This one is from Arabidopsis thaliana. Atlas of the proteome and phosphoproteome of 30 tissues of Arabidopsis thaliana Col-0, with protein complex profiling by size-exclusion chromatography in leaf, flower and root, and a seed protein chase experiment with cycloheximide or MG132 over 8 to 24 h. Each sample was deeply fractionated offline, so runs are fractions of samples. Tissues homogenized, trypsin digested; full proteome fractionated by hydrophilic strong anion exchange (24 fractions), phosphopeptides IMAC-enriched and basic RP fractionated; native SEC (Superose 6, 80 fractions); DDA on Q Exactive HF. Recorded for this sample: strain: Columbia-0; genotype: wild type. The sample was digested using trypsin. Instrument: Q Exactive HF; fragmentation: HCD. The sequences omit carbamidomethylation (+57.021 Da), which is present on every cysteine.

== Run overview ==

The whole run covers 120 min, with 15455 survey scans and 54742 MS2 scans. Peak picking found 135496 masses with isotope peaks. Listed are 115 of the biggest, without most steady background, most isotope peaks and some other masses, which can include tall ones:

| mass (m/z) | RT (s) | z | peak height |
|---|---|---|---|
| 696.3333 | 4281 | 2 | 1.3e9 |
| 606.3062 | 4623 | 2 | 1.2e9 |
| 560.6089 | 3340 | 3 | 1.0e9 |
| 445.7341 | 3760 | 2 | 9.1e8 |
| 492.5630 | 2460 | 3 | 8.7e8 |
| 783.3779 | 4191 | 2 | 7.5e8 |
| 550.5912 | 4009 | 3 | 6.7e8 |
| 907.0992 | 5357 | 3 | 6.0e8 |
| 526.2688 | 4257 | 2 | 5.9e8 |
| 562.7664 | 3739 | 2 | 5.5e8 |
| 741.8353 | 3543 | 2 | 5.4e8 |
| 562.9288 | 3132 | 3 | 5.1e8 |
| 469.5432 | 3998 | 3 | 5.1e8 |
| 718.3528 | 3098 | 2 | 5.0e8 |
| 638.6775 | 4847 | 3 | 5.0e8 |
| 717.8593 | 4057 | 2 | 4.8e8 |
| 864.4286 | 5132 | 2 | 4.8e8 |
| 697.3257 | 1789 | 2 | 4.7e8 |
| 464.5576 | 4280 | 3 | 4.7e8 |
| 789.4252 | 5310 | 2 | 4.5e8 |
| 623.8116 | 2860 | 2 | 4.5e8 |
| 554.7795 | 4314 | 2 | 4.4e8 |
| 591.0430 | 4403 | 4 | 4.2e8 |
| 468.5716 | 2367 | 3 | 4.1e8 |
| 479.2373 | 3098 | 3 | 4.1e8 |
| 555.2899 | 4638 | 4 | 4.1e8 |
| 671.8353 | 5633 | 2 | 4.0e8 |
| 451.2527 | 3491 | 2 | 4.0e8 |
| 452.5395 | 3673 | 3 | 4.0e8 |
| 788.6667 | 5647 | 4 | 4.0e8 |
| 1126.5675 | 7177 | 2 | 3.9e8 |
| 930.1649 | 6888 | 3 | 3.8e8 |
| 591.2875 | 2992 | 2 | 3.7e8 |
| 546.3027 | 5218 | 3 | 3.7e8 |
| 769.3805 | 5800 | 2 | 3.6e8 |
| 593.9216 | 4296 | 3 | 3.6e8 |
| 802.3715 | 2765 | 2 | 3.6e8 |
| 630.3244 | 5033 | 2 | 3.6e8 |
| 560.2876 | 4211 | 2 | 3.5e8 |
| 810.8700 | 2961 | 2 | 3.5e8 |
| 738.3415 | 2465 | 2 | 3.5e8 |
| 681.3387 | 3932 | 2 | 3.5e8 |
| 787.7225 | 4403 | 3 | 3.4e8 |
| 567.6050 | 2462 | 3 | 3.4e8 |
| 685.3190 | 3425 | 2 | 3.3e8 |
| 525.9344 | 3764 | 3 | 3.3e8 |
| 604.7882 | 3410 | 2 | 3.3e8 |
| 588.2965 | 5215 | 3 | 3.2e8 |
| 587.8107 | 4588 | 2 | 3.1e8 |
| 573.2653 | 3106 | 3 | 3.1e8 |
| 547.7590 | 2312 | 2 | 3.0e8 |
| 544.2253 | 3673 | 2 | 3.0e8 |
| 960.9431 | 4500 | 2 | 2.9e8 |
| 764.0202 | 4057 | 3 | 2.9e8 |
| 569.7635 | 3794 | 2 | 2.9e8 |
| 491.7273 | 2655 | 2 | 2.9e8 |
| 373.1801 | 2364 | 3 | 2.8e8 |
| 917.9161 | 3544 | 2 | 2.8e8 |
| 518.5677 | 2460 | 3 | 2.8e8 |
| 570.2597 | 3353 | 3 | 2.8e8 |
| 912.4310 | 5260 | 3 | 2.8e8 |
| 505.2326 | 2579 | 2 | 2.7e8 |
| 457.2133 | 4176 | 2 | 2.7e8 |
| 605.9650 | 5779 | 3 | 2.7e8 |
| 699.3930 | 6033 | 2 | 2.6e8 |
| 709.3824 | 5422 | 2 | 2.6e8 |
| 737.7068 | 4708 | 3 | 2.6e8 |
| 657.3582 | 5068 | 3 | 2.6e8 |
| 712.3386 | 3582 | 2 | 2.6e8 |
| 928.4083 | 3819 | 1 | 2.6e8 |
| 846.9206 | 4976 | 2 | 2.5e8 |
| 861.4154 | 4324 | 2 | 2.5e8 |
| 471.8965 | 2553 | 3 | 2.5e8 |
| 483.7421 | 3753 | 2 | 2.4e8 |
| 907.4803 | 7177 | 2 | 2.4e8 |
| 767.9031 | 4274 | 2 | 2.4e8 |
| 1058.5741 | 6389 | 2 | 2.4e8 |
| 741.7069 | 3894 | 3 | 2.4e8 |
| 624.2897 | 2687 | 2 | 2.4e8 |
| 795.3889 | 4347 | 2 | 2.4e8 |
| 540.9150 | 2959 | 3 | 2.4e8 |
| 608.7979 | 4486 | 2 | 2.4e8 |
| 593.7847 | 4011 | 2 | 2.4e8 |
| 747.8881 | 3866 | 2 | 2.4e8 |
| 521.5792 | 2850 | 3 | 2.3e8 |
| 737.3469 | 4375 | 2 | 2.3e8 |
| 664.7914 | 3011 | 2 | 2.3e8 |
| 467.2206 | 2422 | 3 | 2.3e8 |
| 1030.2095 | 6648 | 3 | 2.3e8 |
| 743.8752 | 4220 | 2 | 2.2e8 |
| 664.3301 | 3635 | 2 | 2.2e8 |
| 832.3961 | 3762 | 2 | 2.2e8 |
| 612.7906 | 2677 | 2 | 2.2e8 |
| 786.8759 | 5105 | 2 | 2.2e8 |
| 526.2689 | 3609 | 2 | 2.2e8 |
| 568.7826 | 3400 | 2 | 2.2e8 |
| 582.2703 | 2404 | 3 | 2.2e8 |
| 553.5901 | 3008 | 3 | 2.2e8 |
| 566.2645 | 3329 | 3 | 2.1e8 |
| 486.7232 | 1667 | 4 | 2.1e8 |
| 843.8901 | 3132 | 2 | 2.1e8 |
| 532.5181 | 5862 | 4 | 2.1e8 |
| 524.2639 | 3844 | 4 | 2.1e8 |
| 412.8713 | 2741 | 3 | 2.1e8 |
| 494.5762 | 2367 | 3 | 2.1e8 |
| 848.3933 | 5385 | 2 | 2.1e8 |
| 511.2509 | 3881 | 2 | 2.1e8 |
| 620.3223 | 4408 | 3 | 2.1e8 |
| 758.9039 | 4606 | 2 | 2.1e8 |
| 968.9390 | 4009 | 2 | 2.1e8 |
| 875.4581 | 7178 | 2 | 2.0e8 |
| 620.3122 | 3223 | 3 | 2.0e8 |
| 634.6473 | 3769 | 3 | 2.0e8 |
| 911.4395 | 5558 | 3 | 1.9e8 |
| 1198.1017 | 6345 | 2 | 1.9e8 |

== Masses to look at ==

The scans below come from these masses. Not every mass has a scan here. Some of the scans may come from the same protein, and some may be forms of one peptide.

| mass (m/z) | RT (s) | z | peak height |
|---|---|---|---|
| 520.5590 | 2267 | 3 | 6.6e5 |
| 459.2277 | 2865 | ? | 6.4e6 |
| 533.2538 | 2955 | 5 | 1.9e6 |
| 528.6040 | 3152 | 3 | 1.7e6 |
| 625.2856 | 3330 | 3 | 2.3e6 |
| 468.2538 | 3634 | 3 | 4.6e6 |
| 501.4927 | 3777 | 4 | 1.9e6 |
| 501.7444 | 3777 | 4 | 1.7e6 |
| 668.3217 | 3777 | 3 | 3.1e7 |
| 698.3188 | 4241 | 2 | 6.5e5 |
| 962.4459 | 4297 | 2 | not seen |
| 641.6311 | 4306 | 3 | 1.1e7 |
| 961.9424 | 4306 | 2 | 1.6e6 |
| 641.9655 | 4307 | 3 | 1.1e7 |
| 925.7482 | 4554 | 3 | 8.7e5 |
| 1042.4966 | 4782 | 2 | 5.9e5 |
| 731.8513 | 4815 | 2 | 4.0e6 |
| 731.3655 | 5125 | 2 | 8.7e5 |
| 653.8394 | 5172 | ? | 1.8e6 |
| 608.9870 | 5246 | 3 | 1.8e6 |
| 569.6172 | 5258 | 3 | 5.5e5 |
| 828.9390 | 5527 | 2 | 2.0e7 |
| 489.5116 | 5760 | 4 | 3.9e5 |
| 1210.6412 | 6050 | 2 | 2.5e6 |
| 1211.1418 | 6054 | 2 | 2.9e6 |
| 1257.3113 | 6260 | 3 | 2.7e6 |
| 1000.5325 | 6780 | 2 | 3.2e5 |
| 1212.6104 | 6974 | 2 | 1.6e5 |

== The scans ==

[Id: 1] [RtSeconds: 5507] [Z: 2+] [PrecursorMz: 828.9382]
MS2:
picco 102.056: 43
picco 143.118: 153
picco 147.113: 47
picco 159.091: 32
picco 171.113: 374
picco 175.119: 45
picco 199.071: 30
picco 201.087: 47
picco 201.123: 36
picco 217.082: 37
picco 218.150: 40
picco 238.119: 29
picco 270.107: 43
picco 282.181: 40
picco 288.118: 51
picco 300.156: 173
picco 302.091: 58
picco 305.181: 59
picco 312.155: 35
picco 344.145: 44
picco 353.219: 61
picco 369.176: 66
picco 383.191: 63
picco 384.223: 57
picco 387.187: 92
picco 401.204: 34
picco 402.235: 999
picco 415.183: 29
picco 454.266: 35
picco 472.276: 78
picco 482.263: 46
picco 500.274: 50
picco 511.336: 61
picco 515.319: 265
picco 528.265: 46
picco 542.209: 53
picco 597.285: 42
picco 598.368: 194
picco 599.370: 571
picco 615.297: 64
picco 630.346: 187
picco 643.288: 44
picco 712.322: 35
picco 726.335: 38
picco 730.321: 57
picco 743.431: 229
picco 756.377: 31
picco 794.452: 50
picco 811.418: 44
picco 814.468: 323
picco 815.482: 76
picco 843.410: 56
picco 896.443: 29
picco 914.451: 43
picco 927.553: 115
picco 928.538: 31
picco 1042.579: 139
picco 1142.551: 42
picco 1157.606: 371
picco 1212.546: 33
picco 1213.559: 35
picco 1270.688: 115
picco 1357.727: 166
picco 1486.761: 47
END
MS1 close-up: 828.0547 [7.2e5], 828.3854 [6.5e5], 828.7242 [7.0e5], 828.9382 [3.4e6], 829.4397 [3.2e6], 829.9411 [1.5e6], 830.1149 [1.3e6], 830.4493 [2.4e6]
Peak annotations:
ion	m/z
Imm-E	102.056
a2	143.118
y1	147.113
b2	171.113
ES-H2O internal	199.071
AE internal	201.087
y2-NH3	201.123
ES internal	217.082
y2	218.150
AES-H2O internal	270.107
AES internal	288.118
b3	300.156
y3	305.181
LDD internal	344.145
b4-H2O	369.176
y4-H2O	384.223
b4	387.187
AESL internal	401.204
y4	402.235
DDLA internal	415.183
a5	472.276
b5-H2O	482.263
b5	500.274
y5	515.319
b6-H2O	597.285
b6	615.297
y6	630.346
b7-H2O	712.322
b7	730.321
y7	743.431
y8	814.468
b8	843.410
b9-H2O	896.443
b9	914.451
y9	927.553
y10	1042.579
b11	1142.551
y11	1157.606
y12	1270.688
y13	1357.727
y14	1486.761
Top candidate: VAESLDDLALDIPSAK - 0.99
From: MA3 DOMAIN-CONTAINING TRANSLATION REGULATORY FACTOR 1 (MRF1, Q94BR1)

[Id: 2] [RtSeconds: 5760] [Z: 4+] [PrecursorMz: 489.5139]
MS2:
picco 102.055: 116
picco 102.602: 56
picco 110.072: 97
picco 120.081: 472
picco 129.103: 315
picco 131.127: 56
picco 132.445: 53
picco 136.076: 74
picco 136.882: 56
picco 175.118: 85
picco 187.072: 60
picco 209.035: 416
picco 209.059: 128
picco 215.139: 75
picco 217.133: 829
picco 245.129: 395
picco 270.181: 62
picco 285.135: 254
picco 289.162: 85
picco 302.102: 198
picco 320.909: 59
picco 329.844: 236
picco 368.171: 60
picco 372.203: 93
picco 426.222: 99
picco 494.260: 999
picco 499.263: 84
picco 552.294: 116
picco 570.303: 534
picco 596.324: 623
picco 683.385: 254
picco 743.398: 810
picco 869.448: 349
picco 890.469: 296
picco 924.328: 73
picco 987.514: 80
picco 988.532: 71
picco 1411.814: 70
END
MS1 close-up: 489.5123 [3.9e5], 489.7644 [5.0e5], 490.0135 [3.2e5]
Peak annotations:
ion	m/z
Imm-E	102.055
Imm-H	110.072
Imm-F	120.081
y1	175.118
EG internal	187.072
TL internal	215.139
PF-CO internal	217.133
PF internal	245.129
b2	285.135
y2	289.162
y8+++	329.844
b3-H2O	368.171
y6++	372.203
y3	426.222
y8++	494.260
b4	499.263
b5-H2O	552.294
b5	570.303
y5	596.324
b6	683.385
y6	743.398
b8	869.448
y7	890.469
y8	987.514
Top candidate: FHTLALEGVPFFGLHNR - 0.99
From: AFG1-like ATPase family protein (At4g28070, A0A654FTH3)

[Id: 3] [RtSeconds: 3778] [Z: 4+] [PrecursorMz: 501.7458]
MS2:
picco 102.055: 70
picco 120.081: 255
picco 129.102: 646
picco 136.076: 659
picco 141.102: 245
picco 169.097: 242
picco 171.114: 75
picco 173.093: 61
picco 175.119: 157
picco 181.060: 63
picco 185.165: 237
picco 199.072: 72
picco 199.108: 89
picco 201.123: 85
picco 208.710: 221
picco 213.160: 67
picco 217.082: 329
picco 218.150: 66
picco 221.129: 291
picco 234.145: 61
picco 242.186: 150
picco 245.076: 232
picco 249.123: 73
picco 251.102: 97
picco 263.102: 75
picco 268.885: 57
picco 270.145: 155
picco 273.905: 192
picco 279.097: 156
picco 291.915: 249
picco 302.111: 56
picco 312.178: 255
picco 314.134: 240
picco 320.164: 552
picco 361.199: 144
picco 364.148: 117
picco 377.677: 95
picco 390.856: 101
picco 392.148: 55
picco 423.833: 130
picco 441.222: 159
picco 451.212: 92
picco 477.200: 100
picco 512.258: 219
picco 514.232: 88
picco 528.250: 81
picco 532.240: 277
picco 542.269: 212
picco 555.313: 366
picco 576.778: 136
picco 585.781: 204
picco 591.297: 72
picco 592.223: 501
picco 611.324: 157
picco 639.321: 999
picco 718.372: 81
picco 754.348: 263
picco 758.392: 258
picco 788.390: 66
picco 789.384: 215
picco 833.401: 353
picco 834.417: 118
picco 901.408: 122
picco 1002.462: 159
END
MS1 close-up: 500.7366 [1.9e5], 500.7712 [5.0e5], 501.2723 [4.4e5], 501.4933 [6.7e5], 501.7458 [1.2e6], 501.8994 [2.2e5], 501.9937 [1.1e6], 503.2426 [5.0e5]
Peak annotations:
ion	m/z
Imm-E	102.055
Imm-F	120.081
Imm-Y	136.076
PA-CO internal	141.102
PA internal	169.097
PT-CO internal	171.114
AT internal	173.093
y1	175.119
TD-H2O internal	199.072
PT internal	199.108
TD internal	217.082
TF-CO internal	221.129
b2	242.186
TF internal	249.123
DY-CO internal	251.102
FD internal	263.102
PAT internal	270.145
DY internal	279.097
y2	312.178
PTD internal	314.134
y5++	320.164
TFD internal	364.148
y6++	377.677
y10+++	390.856
y3	441.222
y7++	451.212
PTDY internal	477.200
y9-H2O++	528.250
PATFD internal	532.240
y4	542.269
b5	555.313
y10-H2O++	576.778
y10++	585.781
PTDYD internal	592.223
y5	639.321
b6	718.372
y6	754.348
b7	833.401
y7	901.408
y8	1002.462
Top candidate: KLPTDYDPATFDPTEHR as its M+1 isotope - 0.99
From: hypothetical protein (AT9943_LOCUS5114, A0A7G2E5D7)

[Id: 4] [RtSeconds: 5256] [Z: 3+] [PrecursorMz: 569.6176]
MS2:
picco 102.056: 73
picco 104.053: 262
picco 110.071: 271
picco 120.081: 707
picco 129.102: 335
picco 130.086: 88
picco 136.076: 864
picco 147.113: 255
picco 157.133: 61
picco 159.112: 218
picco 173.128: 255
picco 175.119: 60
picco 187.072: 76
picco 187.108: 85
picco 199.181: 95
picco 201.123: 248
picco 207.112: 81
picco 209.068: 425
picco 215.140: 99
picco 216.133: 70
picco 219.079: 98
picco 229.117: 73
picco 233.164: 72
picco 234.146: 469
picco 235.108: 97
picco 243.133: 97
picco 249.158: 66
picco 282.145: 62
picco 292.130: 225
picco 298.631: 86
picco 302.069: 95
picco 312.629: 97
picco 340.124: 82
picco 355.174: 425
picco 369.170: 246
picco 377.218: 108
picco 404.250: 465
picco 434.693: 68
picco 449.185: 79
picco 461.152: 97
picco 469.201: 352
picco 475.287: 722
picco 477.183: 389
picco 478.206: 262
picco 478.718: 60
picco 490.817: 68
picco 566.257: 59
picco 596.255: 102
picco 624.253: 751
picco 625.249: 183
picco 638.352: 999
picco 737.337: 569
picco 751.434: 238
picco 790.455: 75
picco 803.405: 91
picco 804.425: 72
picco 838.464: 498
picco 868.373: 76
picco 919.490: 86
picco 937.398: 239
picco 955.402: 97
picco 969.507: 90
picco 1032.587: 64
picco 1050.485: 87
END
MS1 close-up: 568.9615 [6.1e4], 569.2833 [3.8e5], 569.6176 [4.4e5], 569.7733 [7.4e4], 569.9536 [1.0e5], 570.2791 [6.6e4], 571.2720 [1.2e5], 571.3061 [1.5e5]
Peak annotations:
ion	m/z
Imm-M	104.053
Imm-H	110.071
Imm-F	120.081
y1-H2O	129.102
y1-NH3	130.086
Imm-Y	136.076
y1	147.113
SL-CO internal	173.128
SL internal	201.123
YA-CO internal	207.112
y2-H2O	216.133
MS internal	219.079
y2	234.146
YA internal	235.108
YAG internal	292.130
b5++	312.629
b3	340.124
b6++	369.170
y4	404.250
b7++	434.693
a4	449.185
b8-H2O++	469.201
y5	475.287
b4	477.183
b8++	478.206
a5	596.255
b5	624.253
y6	638.352
b6	737.337
y7	751.434
y8	838.464
b7	868.373
b8-H2O	937.398
b8	955.402
y9	969.507
b9-H2O	1050.485
Top candidate: DSHHFLMSLYAGISK as its M+1 isotope - 0.99
From: Pentatricopeptide repeat-containing protein At1g02370, mitochondrial (At1g02370, Q9FZ24)

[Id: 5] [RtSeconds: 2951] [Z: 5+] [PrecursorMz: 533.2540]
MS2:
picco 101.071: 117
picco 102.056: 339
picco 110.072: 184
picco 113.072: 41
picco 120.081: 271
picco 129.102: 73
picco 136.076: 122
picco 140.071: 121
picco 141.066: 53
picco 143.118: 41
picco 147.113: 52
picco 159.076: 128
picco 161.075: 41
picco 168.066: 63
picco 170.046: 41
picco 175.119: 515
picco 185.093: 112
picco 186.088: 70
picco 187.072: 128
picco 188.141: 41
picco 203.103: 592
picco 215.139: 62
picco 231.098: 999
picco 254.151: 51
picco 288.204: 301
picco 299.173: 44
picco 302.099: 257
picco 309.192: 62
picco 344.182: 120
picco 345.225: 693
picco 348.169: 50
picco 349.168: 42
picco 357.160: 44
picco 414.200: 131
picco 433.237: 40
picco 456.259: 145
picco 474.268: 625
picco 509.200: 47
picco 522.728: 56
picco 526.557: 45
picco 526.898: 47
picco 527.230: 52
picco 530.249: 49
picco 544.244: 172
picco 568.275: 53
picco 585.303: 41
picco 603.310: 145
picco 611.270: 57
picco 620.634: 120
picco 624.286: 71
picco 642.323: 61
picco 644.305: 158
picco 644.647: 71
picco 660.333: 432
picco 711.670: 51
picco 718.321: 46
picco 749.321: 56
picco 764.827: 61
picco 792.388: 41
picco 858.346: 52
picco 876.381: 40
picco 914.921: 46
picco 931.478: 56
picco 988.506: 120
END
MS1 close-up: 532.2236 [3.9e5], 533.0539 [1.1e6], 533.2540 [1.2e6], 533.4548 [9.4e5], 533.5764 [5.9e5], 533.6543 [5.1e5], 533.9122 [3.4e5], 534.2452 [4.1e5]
Peak annotations: no assignments
Top candidate: unidentified

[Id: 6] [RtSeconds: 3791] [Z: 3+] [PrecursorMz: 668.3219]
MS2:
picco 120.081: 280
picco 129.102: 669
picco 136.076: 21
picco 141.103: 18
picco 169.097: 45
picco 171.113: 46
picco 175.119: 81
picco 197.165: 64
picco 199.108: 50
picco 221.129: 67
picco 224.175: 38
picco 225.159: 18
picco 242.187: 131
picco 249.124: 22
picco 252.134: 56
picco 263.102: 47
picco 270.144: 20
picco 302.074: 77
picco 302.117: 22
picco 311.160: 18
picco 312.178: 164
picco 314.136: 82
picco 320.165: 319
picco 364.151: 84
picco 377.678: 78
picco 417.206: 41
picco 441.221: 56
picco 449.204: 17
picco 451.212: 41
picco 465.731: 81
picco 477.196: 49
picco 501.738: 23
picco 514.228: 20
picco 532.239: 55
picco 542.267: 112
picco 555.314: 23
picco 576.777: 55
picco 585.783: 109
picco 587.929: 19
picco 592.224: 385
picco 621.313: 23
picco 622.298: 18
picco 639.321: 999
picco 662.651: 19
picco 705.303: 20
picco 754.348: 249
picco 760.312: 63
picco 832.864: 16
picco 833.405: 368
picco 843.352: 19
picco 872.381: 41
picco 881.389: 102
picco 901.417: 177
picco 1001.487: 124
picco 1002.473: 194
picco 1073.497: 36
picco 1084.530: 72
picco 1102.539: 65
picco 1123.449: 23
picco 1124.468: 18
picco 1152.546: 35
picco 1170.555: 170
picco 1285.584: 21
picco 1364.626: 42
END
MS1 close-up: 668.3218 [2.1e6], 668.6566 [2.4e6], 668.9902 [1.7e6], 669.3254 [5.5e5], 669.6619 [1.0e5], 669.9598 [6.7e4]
Peak annotations:
ion	m/z
Imm-F	120.081
Imm-Y	136.076
PA-CO internal	141.103
PA internal	169.097
PT-CO internal	171.113
y1	175.119
PT internal	199.108
TF-CO internal	221.129
b2-H2O	224.175
b2-NH3	225.159
b2	242.187
TF internal	249.124
PAT-H2O internal	252.134
FD internal	263.102
PAT internal	270.144
y5-H2O++	311.160
y2	312.178
PTD internal	314.136
y5++	320.165
TFD internal	364.151
y6++	377.678
b7++	417.206
y3	441.221
y7++	451.212
b8++	465.731
PTDY internal	477.196
y8++	501.738
PATFD internal	532.239
y4	542.267
b5	555.314
y10-H2O++	576.777
y10++	585.783
y15+++	587.929
PTDYD internal	592.224
y5-H2O	621.313
y5-NH3	622.298
y5	639.321
prec-NH3+++	662.651
y6	754.348
y14++	832.864
b7	833.405
y15-H2O++	872.381
y15++	881.389
y7	901.417
b9	1001.487
y8	1002.473
y9	1073.497
b10-H2O	1084.530
b10	1102.539
y10-H2O	1152.546
y10	1170.555
y11	1285.584
b12	1364.626
Top candidate: KLPTDYDPATFDPTEHR - 0.99
From: hypothetical protein (AT9943_LOCUS5114, A0A7G2E5D7)

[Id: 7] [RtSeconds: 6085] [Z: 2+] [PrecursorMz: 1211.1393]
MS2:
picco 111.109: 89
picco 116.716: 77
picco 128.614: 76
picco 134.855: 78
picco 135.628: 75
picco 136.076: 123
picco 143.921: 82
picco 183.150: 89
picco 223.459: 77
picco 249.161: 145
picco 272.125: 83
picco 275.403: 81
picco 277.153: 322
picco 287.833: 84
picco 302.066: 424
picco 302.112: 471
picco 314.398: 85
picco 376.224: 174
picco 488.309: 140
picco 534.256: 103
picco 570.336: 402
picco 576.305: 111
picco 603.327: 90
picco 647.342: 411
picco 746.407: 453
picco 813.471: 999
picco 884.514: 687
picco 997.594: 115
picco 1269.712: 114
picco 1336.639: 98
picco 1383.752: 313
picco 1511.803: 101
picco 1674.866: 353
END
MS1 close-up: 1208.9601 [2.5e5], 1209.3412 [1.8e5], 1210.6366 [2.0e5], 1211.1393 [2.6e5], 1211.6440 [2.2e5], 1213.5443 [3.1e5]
Peak annotations:
ion	m/z
Imm-Y	136.076
a2	249.161
AEA internal	272.125
b2	277.153
b3	376.224
y4	488.309
b5	576.305
y5	603.327
b6	647.342
b7	746.407
y7	813.471
y8	884.514
y9	997.594
y12	1269.712
y13	1383.752
y14	1511.803
y15	1674.866
Top candidate: YIVAEAVYQNSGQIAPLDEIVK as its M+1 isotope - 0.99
From: Long chain base biosynthesis protein 1 (LCB1, Q94IB8)

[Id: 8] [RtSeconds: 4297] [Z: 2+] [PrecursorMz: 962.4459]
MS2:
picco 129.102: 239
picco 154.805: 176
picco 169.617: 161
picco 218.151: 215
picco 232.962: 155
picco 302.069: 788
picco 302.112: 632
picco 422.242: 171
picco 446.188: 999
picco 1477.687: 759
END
Peak annotations:
ion	m/z
y1-H2O	129.102
y2	218.151
y4	422.242
b4	446.188
y13	1477.687
Top candidate: KSDDPDLCVDNELGFAK as its M+1 isotope - 0.60; something else - 0.40
From: AFG1-like ATPase family protein (At4g28070, A0A654FTH3), if the peptide is right

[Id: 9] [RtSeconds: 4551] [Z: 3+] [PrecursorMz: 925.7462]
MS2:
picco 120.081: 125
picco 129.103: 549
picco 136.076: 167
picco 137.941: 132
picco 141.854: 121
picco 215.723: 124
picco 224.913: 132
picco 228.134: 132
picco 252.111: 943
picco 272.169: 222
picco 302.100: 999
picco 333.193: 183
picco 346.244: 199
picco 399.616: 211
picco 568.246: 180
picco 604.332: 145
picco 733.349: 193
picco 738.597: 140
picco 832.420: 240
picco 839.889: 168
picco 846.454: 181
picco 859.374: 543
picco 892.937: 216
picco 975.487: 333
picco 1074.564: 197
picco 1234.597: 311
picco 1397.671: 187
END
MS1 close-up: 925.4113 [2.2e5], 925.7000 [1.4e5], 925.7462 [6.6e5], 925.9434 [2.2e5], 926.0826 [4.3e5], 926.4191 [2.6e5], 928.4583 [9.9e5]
Peak annotations:
ion	m/z
y1-H2O	129.103
Imm-Y	136.076
b2	252.111
y3	346.244
b5	568.246
y5	604.332
y7	846.454
b8	859.374
y8	975.487
y9	1074.564
y10	1234.597
y11	1397.671
Top candidate: NHQSTYGALMNCYCVELEEEKAK as its M+1 isotope - 0.90
From: Pentatricopeptide repeat-containing protein At1g02370, mitochondrial (At1g02370, Q9FZ24)

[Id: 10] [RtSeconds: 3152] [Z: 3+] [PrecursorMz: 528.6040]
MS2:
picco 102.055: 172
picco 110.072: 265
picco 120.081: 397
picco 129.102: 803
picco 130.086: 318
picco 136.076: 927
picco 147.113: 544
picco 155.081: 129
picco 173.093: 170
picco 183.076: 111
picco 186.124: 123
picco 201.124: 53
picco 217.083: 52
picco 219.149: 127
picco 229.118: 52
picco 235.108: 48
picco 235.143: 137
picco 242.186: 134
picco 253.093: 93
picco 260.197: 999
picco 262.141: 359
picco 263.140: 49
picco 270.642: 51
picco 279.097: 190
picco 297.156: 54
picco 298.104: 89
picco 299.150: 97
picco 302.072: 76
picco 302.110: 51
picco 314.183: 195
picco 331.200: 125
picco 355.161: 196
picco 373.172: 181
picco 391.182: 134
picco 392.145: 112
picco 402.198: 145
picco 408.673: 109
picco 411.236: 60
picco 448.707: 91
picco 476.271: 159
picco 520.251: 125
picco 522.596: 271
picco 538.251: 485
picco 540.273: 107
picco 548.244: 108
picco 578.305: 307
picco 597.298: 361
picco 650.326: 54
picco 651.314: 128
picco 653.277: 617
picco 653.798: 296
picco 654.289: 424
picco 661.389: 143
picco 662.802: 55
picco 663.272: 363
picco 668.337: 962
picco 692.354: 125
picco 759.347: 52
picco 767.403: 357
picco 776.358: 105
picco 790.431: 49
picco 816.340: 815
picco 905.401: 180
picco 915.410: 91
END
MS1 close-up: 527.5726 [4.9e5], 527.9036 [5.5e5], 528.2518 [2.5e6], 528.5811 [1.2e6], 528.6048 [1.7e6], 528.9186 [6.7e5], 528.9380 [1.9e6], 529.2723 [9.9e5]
Peak annotations:
ion	m/z
a1	102.055
Imm-H	110.072
y1-H2O	129.102
y1-NH3	130.086
y1	147.113
a2	173.093
b2-H2O	183.076
y2-H2O	242.186
y2	260.197
b3-H2O	298.104
y6++	331.200
GKTD internal	402.198
y4	476.271
prec-H2O+++	522.596
b5-H2O	548.244
y10++	578.305
b12-H2O++	653.798
b12-NH3++	654.289
y6	661.389
b12++	662.802
b6-H2O	663.272
y12++	692.354
b7-H2O	776.358
y7	790.431
b8-H2O	905.401
Top candidate: EADLHDLEGKTDLK - 0.99
From: hypothetical protein (AT9943_LOCUS19392, A0A7G2FBI3)
Probably co-isolated: KGQPEGAVYDFEDK [z=3] - b2 186.124, y2 262.141, b3 314.183, y3 391.182, b4 411.236, y4 538.251, b6 597.298, y5 653.277, b7 668.337, b8 767.403, y6 816.340, y7 915.410

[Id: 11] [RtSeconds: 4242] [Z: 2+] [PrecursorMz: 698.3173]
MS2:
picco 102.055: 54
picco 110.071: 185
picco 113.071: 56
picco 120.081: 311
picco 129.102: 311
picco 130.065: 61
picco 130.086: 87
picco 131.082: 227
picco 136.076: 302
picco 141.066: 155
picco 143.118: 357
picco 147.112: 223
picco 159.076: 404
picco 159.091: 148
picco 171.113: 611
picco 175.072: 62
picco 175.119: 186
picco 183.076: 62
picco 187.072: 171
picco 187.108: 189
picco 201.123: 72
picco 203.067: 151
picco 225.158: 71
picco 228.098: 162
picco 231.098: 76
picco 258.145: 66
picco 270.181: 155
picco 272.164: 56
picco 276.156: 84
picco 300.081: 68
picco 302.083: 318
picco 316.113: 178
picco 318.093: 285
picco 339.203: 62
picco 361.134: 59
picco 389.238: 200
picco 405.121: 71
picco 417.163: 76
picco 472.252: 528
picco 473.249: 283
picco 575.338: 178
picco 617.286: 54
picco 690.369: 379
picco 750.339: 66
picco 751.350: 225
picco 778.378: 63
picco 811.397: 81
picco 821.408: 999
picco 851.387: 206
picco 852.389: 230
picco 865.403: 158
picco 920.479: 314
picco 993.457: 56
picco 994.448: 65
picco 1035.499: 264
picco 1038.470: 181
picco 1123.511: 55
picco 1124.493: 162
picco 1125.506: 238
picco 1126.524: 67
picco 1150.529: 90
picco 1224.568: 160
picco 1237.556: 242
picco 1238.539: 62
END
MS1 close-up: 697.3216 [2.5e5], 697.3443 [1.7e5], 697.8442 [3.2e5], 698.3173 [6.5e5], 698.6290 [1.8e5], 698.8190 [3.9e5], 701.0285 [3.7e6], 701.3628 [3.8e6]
Peak annotations:
ion	m/z
Imm-E	102.055
y1-H2O	129.102
y1-NH3	130.086
a2	131.082
b2-H2O	141.066
y1	147.112
b2	159.076
b3-H2O	228.098
y2-H2O	258.145
y2	276.156
SDD-H2O internal	300.081
SDD internal	318.093
b4	361.134
y3	389.238
SSDD internal	405.121
SDDV internal	417.163
y5	575.338
y6	690.369
y7	821.408
y8	920.479
y9	1035.499
y10	1150.529
y11	1237.556
Top candidate: ASSDDVMDSVLEK - 0.99
From: DUF7812 domain-containing protein (At4g27510, A0A178UVU6)

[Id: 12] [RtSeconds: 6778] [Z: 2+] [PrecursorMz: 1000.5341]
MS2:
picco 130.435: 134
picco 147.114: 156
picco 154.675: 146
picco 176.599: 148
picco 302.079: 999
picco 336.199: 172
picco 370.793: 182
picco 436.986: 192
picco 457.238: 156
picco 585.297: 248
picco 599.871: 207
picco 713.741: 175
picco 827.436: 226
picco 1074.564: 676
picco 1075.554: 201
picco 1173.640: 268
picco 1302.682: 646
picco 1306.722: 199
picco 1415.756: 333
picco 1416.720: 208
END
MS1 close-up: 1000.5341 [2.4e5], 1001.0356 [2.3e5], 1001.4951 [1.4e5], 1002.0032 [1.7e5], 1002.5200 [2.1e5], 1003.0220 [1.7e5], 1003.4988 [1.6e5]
Peak annotations:
ion	m/z
y1	147.114
b4	457.238
b5	585.297
b7	827.436
y9	1074.564
y10	1173.640
y11	1302.682
y12	1415.756
Top candidate: LSQQQIEVSEEIQDLLK - 0.90
From: Pentatricopeptide repeat-containing protein At1g02370, mitochondrial (At1g02370, Q9FZ24)

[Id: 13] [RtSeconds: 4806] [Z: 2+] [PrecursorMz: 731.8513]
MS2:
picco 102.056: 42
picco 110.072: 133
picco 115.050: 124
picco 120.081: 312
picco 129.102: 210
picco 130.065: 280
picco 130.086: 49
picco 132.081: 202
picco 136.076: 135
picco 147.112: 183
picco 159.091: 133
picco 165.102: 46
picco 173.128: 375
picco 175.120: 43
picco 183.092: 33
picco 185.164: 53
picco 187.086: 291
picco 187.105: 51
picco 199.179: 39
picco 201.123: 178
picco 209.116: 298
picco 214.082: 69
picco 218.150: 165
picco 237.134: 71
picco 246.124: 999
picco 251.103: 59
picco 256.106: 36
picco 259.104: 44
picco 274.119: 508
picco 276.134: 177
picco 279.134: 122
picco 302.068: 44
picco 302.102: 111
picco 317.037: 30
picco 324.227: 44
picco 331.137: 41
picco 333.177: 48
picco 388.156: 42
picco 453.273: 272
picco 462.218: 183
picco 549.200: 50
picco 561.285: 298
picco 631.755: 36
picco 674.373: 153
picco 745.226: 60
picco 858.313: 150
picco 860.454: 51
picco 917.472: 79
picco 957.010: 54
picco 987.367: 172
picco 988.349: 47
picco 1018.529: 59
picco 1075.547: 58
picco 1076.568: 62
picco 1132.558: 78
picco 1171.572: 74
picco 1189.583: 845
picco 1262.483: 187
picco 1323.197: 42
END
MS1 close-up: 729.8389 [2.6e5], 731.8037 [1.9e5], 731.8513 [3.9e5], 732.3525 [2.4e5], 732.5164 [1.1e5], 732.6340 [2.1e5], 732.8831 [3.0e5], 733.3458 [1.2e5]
Peak annotations:
ion	m/z
Imm-E	102.056
GG internal	115.050
y1-H2O	129.102
y1-NH3	130.086
y1	147.112
Imm-W	159.091
y2-NH3	201.123
y2	218.150
a2	246.124
b2-H2O	256.106
b2	274.119
b3	331.137
y3	333.177
b4	388.156
y4	462.218
y5	561.285
y6	674.373
y7	860.454
y8	917.472
y9	1018.529
y10	1075.547
y11	1132.558
y12-H2O	1171.572
y12	1189.583
Top candidate: SWGGGTGWIVEDAK - 0.99
From: MA3 DOMAIN-CONTAINING TRANSLATION REGULATORY FACTOR 1 (MRF1, Q94BR1)

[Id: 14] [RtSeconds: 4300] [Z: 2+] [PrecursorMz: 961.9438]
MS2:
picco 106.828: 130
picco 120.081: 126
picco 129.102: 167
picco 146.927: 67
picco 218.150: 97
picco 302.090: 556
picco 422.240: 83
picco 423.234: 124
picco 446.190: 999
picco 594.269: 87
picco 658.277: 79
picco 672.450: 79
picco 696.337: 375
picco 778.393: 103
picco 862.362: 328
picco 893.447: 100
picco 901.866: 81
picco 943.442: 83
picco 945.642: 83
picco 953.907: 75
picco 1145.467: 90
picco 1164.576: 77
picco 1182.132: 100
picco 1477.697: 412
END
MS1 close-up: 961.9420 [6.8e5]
Peak annotations:
ion	m/z
Imm-F	120.081
y1-H2O	129.102
y2	218.150
y4	422.240
b4	446.190
b6	658.277
y8	893.447
b10	1145.467
y13	1477.697
Top candidate: KSDDPDLCVDNELGFAK - 0.90
From: AFG1-like ATPase family protein (At4g28070, A0A654FTH3)

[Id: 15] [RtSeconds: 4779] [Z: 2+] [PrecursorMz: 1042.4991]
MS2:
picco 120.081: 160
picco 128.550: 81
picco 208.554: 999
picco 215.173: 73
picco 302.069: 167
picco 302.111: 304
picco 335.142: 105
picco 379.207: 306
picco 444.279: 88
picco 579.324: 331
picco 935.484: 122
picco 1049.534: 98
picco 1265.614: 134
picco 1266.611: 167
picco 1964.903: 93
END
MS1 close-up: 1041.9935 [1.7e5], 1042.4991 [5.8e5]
Peak annotations:
ion	m/z
Imm-F	120.081
y3	379.207
y5	579.324
y9	935.484
y10	1049.534
y12	1265.614
y12 isotope	1266.611
y18-H2O	1964.903
Top candidate: VEQELM(ox)ASENDGAISLGFR as its M+2 isotope - 0.90
From: Formin-like protein 14 (FH14, Q9C6S1)

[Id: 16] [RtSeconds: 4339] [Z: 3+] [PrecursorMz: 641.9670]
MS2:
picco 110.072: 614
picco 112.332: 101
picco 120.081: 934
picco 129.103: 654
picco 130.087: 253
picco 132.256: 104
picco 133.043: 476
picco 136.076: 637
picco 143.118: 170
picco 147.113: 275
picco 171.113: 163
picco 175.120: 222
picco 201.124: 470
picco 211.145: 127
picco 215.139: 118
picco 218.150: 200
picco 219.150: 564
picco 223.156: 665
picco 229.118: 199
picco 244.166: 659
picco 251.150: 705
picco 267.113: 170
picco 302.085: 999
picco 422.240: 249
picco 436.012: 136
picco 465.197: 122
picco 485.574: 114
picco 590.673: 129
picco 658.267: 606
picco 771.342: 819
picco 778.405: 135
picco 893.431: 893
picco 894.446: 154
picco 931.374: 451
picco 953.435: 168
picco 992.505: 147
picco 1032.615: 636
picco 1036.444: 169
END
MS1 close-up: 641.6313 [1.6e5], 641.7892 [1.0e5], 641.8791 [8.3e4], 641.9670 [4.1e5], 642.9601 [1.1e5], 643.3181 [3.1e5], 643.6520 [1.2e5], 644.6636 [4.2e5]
Peak annotations:
ion	m/z
Imm-F	120.081
y1-H2O	129.103
y1-NH3	130.087
Imm-C(cam)	133.043
y1	147.113
y2-NH3	201.124
y2	218.150
y4	422.240
b6	658.267
b7	771.342
y7	778.405
y8	893.431
b8	931.374
y9	992.505
Top candidate: KSDDPDLCVDNELGFAK as its M+1 isotope - 0.99
From: AFG1-like ATPase family protein (At4g28070, A0A654FTH3)

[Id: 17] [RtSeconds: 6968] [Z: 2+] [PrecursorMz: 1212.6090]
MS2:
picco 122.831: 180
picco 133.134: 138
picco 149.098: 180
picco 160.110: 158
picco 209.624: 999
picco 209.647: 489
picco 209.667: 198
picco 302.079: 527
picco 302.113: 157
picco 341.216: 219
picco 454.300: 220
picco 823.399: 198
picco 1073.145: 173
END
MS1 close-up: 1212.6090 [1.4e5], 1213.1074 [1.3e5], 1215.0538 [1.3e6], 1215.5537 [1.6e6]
Peak annotations:
ion	m/z
b3	341.216
b4	454.300
y7	823.399
Top candidate: LLNLLEECFGEGLITTNQMTK - 0.60; something else - 0.40
From: MA3 DOMAIN-CONTAINING TRANSLATION REGULATORY FACTOR 1 (MRF1, Q94BR1), if the peptide is right

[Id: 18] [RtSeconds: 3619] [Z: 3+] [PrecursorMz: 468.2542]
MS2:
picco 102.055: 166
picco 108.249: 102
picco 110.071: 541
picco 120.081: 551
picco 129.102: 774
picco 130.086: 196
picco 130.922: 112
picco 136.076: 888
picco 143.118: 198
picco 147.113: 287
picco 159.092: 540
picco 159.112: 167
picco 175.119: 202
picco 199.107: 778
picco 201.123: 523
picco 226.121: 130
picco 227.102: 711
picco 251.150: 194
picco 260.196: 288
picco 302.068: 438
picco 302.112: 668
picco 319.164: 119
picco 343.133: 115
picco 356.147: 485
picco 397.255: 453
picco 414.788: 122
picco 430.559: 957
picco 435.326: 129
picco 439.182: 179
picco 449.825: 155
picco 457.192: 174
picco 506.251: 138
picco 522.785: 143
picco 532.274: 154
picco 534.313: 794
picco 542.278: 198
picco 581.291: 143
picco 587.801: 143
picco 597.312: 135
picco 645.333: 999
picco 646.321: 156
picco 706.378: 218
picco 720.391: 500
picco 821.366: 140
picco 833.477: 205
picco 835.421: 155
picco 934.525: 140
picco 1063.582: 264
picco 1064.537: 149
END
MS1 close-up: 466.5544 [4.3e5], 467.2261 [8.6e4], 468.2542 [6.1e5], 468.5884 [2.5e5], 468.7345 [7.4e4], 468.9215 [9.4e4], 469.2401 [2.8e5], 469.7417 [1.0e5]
Peak annotations:
ion	m/z
Imm-E	102.055
Imm-H	110.071
y1-H2O	129.102
y1-NH3	130.086
y1	147.113
Imm-W	159.092
y2	260.196
PEE internal	356.147
y3	397.255
y10+++	430.559
PEET internal	457.192
y4	534.313
y9-H2O++	587.801
y10++	645.333
y5	720.391
y6	833.477
y7	934.525
Top candidate: IPEETLWHHLK - 0.99
From: Melanoma-associated antigen G1-like protein (NSE3, A0A1P8AQU0)

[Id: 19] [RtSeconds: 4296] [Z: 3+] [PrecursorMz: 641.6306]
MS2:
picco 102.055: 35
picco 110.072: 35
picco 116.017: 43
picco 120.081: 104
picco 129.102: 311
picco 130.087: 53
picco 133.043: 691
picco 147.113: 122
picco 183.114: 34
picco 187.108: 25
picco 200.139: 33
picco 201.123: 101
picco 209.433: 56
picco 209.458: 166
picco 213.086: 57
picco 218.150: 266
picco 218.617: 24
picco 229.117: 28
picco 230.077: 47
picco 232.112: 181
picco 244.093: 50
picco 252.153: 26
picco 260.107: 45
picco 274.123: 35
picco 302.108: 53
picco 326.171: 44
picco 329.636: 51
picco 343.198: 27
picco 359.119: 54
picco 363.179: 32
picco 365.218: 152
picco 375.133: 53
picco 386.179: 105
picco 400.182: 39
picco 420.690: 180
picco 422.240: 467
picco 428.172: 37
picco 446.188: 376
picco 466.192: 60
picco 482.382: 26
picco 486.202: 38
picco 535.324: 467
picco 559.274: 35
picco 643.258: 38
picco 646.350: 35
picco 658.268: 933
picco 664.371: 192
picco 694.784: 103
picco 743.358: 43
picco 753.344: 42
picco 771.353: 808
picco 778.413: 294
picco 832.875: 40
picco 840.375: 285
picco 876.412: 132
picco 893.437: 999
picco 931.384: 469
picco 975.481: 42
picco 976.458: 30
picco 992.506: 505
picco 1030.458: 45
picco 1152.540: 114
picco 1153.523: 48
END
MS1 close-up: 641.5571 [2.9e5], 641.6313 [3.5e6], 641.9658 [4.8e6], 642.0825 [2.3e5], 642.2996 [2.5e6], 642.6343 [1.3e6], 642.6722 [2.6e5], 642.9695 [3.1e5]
The same neutral mass as scan 14, at another charge and at about the same time. Recurring here: scan 14's b4, b6, y2, y4 and y8.
Peak annotations:
ion	m/z
Imm-E	102.055
Imm-F	120.081
y1-H2O	129.102
y1-NH3	130.087
Imm-C(cam)	133.043
y1	147.113
y3++	183.114
y2-H2O	200.139
y2-NH3	201.123
DP internal	213.086
y2	218.150
DL internal	229.117
DN internal	230.077
CV-CO internal	232.112
NE internal	244.093
CV internal	260.107
LC internal	274.123
PDL internal	326.171
b6++	329.636
DNE internal	359.119
y3	365.218
CVD internal	375.133
b7++	386.179
y4	422.240
b4	446.188
b8++	466.192
PDLC internal	486.202
y5	535.324
y6-H2O	646.350
b6	658.268
y6	664.371
b12++	694.784
a7	743.358
b7-H2O	753.344
b7	771.353
y7	778.413
y8-NH3	876.412
y8	893.437
b8	931.384
y9-NH3	975.481
y9	992.506
b9	1030.458
y10	1152.540
Top candidate: KSDDPDLCVDNELGFAK - 0.99
From: AFG1-like ATPase family protein (At4g28070, A0A654FTH3)

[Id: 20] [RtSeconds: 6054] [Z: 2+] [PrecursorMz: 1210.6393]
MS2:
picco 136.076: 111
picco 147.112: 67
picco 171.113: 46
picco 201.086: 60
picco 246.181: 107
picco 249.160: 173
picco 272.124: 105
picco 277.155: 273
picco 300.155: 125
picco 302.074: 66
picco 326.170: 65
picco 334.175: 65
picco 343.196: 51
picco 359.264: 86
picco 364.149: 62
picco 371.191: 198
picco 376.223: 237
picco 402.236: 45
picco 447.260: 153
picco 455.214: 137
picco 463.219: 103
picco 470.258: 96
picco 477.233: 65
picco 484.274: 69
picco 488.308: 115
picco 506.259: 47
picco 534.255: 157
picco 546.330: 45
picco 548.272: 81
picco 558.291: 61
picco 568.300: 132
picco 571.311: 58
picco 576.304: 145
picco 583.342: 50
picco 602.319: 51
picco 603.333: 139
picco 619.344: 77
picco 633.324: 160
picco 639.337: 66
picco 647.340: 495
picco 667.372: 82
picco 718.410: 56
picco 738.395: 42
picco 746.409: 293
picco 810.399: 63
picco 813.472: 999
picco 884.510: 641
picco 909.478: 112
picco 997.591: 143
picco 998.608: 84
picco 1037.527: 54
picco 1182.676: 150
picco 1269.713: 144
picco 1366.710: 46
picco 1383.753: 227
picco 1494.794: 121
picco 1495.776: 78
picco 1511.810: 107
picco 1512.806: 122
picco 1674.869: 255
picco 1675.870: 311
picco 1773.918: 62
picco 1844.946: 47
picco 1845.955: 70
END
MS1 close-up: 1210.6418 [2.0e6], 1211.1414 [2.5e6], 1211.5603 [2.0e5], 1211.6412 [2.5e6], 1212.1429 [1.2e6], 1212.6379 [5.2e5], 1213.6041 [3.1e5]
Peak annotations:
ion	m/z
Imm-Y	136.076
y1	147.112
VA internal	171.113
AE internal	201.086
y2	246.181
a2	249.160
AEA internal	272.124
b2	277.155
VAE internal	300.155
PLD internal	326.170
AVY internal	334.175
y3	359.264
VAEA internal	371.191
b3	376.223
b4	447.260
PLDE internal	455.214
EAVY internal	463.219
y4	488.308
b5-H2O	558.291
PLDEI internal	568.300
b5	576.304
y5	603.333
a6	619.344
b6	647.340
a7	718.410
b7	746.409
y7	813.472
y8	884.510
b8	909.478
y9	997.591
b9	1037.527
y11	1182.676
y12	1269.713
y13-NH3	1366.710
y13	1383.753
y14-NH3	1494.794
y14	1511.810
y14 isotope	1512.806
y15	1674.869
y15 isotope	1675.870
y16	1773.918
Top candidate: YIVAEAVYQNSGQIAPLDEIVK - 0.99
From: Long chain base biosynthesis protein 1 (LCB1, Q94IB8)

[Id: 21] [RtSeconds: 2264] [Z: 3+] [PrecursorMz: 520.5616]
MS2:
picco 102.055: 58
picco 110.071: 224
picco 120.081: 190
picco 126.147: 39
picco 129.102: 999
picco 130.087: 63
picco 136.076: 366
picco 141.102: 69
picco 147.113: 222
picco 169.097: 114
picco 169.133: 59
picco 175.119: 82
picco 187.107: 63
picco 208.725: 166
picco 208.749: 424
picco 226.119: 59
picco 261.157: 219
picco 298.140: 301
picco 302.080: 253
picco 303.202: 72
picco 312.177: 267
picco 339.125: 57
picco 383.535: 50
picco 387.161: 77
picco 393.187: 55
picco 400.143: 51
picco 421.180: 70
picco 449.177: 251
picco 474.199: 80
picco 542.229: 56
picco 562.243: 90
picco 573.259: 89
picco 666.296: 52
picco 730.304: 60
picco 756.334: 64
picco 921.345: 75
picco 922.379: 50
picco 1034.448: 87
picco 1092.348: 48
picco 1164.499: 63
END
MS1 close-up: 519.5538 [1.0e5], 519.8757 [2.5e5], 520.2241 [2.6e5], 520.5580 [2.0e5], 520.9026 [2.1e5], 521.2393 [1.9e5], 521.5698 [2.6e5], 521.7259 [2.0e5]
Peak annotations: no assignments
Top candidate: none found

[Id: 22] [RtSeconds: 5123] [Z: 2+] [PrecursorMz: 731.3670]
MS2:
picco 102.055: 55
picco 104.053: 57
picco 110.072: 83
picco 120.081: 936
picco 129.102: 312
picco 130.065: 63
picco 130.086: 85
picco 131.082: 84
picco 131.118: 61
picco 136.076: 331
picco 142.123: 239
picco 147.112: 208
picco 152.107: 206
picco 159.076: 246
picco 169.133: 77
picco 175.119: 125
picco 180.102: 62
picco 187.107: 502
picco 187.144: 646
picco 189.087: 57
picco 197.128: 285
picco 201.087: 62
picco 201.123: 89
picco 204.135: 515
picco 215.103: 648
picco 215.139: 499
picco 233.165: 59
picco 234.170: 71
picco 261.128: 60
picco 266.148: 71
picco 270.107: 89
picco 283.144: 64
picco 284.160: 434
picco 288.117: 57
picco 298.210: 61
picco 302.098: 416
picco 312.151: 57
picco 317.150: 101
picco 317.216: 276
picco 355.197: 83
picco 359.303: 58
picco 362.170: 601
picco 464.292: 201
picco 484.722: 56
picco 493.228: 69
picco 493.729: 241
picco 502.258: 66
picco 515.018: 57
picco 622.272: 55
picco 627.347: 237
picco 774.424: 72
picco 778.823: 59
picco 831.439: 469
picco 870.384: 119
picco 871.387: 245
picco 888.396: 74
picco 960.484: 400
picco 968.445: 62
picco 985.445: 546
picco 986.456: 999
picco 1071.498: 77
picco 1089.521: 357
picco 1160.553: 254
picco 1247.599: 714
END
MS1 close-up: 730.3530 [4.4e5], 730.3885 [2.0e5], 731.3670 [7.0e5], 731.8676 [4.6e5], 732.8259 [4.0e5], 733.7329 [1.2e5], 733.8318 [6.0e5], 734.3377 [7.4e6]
Peak annotations:
ion	m/z
Imm-E	102.055
Imm-F	120.081
y1-H2O	129.102
y1-NH3	130.086
SA-CO internal	131.082
Imm-Y	136.076
y1	147.112
SA internal	159.076
y2-NH3	187.107
a2	187.144
TS internal	189.087
b2-H2O	197.128
AE internal	201.087
y2	204.135
b2	215.139
SAE-H2O internal	270.107
b3-H2O	284.160
SAE internal	288.117
y3	317.216
b4-H2O	355.197
y4	464.292
b5	502.258
y5	627.347
y6	774.424
y7	831.439
y8	960.484
y9-H2O	1071.498
y9	1089.521
y10	1160.553
y11	1247.599
Top candidate: LTSAEEGFYFIGK - 0.99
From: AFG1-like ATPase family protein (At4g28070, A0A654FTH3)

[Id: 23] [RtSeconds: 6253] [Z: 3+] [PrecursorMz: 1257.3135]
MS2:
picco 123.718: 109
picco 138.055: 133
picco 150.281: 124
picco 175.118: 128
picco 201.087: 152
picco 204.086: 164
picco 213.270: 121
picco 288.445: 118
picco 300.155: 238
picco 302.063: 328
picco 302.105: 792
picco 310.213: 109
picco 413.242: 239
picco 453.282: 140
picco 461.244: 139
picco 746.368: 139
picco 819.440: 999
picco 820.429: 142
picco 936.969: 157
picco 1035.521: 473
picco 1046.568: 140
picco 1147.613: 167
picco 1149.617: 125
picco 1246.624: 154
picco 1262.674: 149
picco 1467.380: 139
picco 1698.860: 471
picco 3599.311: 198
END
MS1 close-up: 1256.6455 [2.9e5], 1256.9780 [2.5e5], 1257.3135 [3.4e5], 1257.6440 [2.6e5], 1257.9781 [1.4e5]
Peak annotations:
ion	m/z
y1	175.118
b2	201.087
b3	300.155
PIV internal	310.213
b4	413.242
PQKV internal	453.282
b7	746.368
y7	819.440
y20++	1035.521
y10	1046.568
y11	1147.613
b24++	1246.624
b16	1698.860
Top candidate: AEVLFGEVENASPQKVPTPIVNGDETGGLPIEAFSR as its M+2 isotope - 0.85; AEVLFGEVENASPQKVPTPIVN(deam)GDETGGLPIEAFSR as its M+1 isotope - 0.05
A deamidated peptide is hard to tell from a heavier isotope of the unmodified one.
From: Formin-like protein 14 (FH14, Q9C6S1)

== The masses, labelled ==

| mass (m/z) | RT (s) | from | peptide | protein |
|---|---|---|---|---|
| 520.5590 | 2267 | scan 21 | not assigned | - |
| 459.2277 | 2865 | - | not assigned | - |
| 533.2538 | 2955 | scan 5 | not assigned | - |
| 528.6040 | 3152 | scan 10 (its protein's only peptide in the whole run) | EADLHDLEGKTDLK | hypothetical protein (A0A7G2FBI3) (rests on one peptide) |
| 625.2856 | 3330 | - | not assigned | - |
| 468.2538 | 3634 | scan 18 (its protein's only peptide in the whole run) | IPEETLWHHLK | NSE3 (rests on one peptide) |
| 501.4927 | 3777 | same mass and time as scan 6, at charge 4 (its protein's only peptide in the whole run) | KLPTDYDPATFDPTEHR | hypothetical protein (A0A7G2E5D7) (rests on one peptide) |
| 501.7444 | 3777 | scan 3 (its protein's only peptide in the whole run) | KLPTDYDPATFDPTEHR as its M+1 isotope | hypothetical protein (A0A7G2E5D7) (rests on one peptide) |
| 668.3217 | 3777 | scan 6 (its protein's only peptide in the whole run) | KLPTDYDPATFDPTEHR | hypothetical protein (A0A7G2E5D7) (rests on one peptide) |
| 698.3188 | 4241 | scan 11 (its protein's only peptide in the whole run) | ASSDDVMDSVLEK | DUF7812 domain-containing protein (A0A178UVU6) (rests on one peptide) |
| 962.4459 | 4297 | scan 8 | KSDDPDLCVDNELGFAK as its M+1 isotope (uncertain) | AFG1-like ATPase family protein (A0A654FTH3), if the peptide is right |
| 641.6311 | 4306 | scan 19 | KSDDPDLCVDNELGFAK | AFG1-like ATPase family protein (A0A654FTH3) |
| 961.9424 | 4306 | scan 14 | KSDDPDLCVDNELGFAK | AFG1-like ATPase family protein (A0A654FTH3) |
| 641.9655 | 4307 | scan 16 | KSDDPDLCVDNELGFAK as its M+1 isotope | AFG1-like ATPase family protein (A0A654FTH3) |
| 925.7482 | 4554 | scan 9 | NHQSTYGALMNCYCVELEEEKAK as its M+1 isotope | At1g02370 |
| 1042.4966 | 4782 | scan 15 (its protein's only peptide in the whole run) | VEQELM(ox)ASENDGAISLGFR as its M+2 isotope | FH14 (rests on one peptide) |
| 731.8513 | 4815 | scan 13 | SWGGGTGWIVEDAK | MRF1 |
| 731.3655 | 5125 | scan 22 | LTSAEEGFYFIGK | AFG1-like ATPase family protein (A0A654FTH3) |
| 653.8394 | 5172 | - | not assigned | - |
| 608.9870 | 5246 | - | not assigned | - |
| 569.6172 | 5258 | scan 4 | DSHHFLMSLYAGISK as its M+1 isotope | At1g02370 |
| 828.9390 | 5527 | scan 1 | VAESLDDLALDIPSAK | MRF1 |
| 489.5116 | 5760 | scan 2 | FHTLALEGVPFFGLHNR | AFG1-like ATPase family protein (A0A654FTH3) |
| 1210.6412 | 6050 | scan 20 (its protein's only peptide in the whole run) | YIVAEAVYQNSGQIAPLDEIVK | LCB1 (rests on one peptide) |
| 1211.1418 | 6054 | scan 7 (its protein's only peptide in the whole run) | YIVAEAVYQNSGQIAPLDEIVK as its M+1 isotope | LCB1 (rests on one peptide) |
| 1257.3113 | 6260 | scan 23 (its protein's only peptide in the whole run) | AEVLFGEVENASPQKVPTPIVNGDETGGLPIEAFSR as its M+2 isotope | FH14 (rests on one peptide) |
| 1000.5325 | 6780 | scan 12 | LSQQQIEVSEEIQDLLK | At1g02370 |
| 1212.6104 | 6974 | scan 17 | LLNLLEECFGEGLITTNQMTK (uncertain) | MRF1, if the peptide is right |

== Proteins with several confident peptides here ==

- Scans 1 and 13: 2 peptides of MA3 DOMAIN-CONTAINING TRANSLATION REGULATORY FACTOR 1 (MRF1, Q94BR1). These scans cover residues 366-381 and 572-585 of its 702 residues. Scan 17 may belong here too.
- Scans 2, 14, 16, 19 and 22: 3 peptides of AFG1-like ATPase family protein (At4g28070, A0A654FTH3). These scans cover residues 279-291, 357-373 and 427-443 of its 473 residues. Scan 8 may belong here too.
- Scans 4, 9 and 12: 3 peptides of Pentatricopeptide repeat-containing protein At1g02370, mitochondrial (At1g02370, Q9FZ24). These scans cover residues 170-192, 314-328 and 517-533 of its 537 residues.
- Scans 15 and 23: 2 peptides of Formin-like protein 14 (FH14, Q9C6S1). These scans cover residues 332-367 and 1105-1123 of its 1230 residues.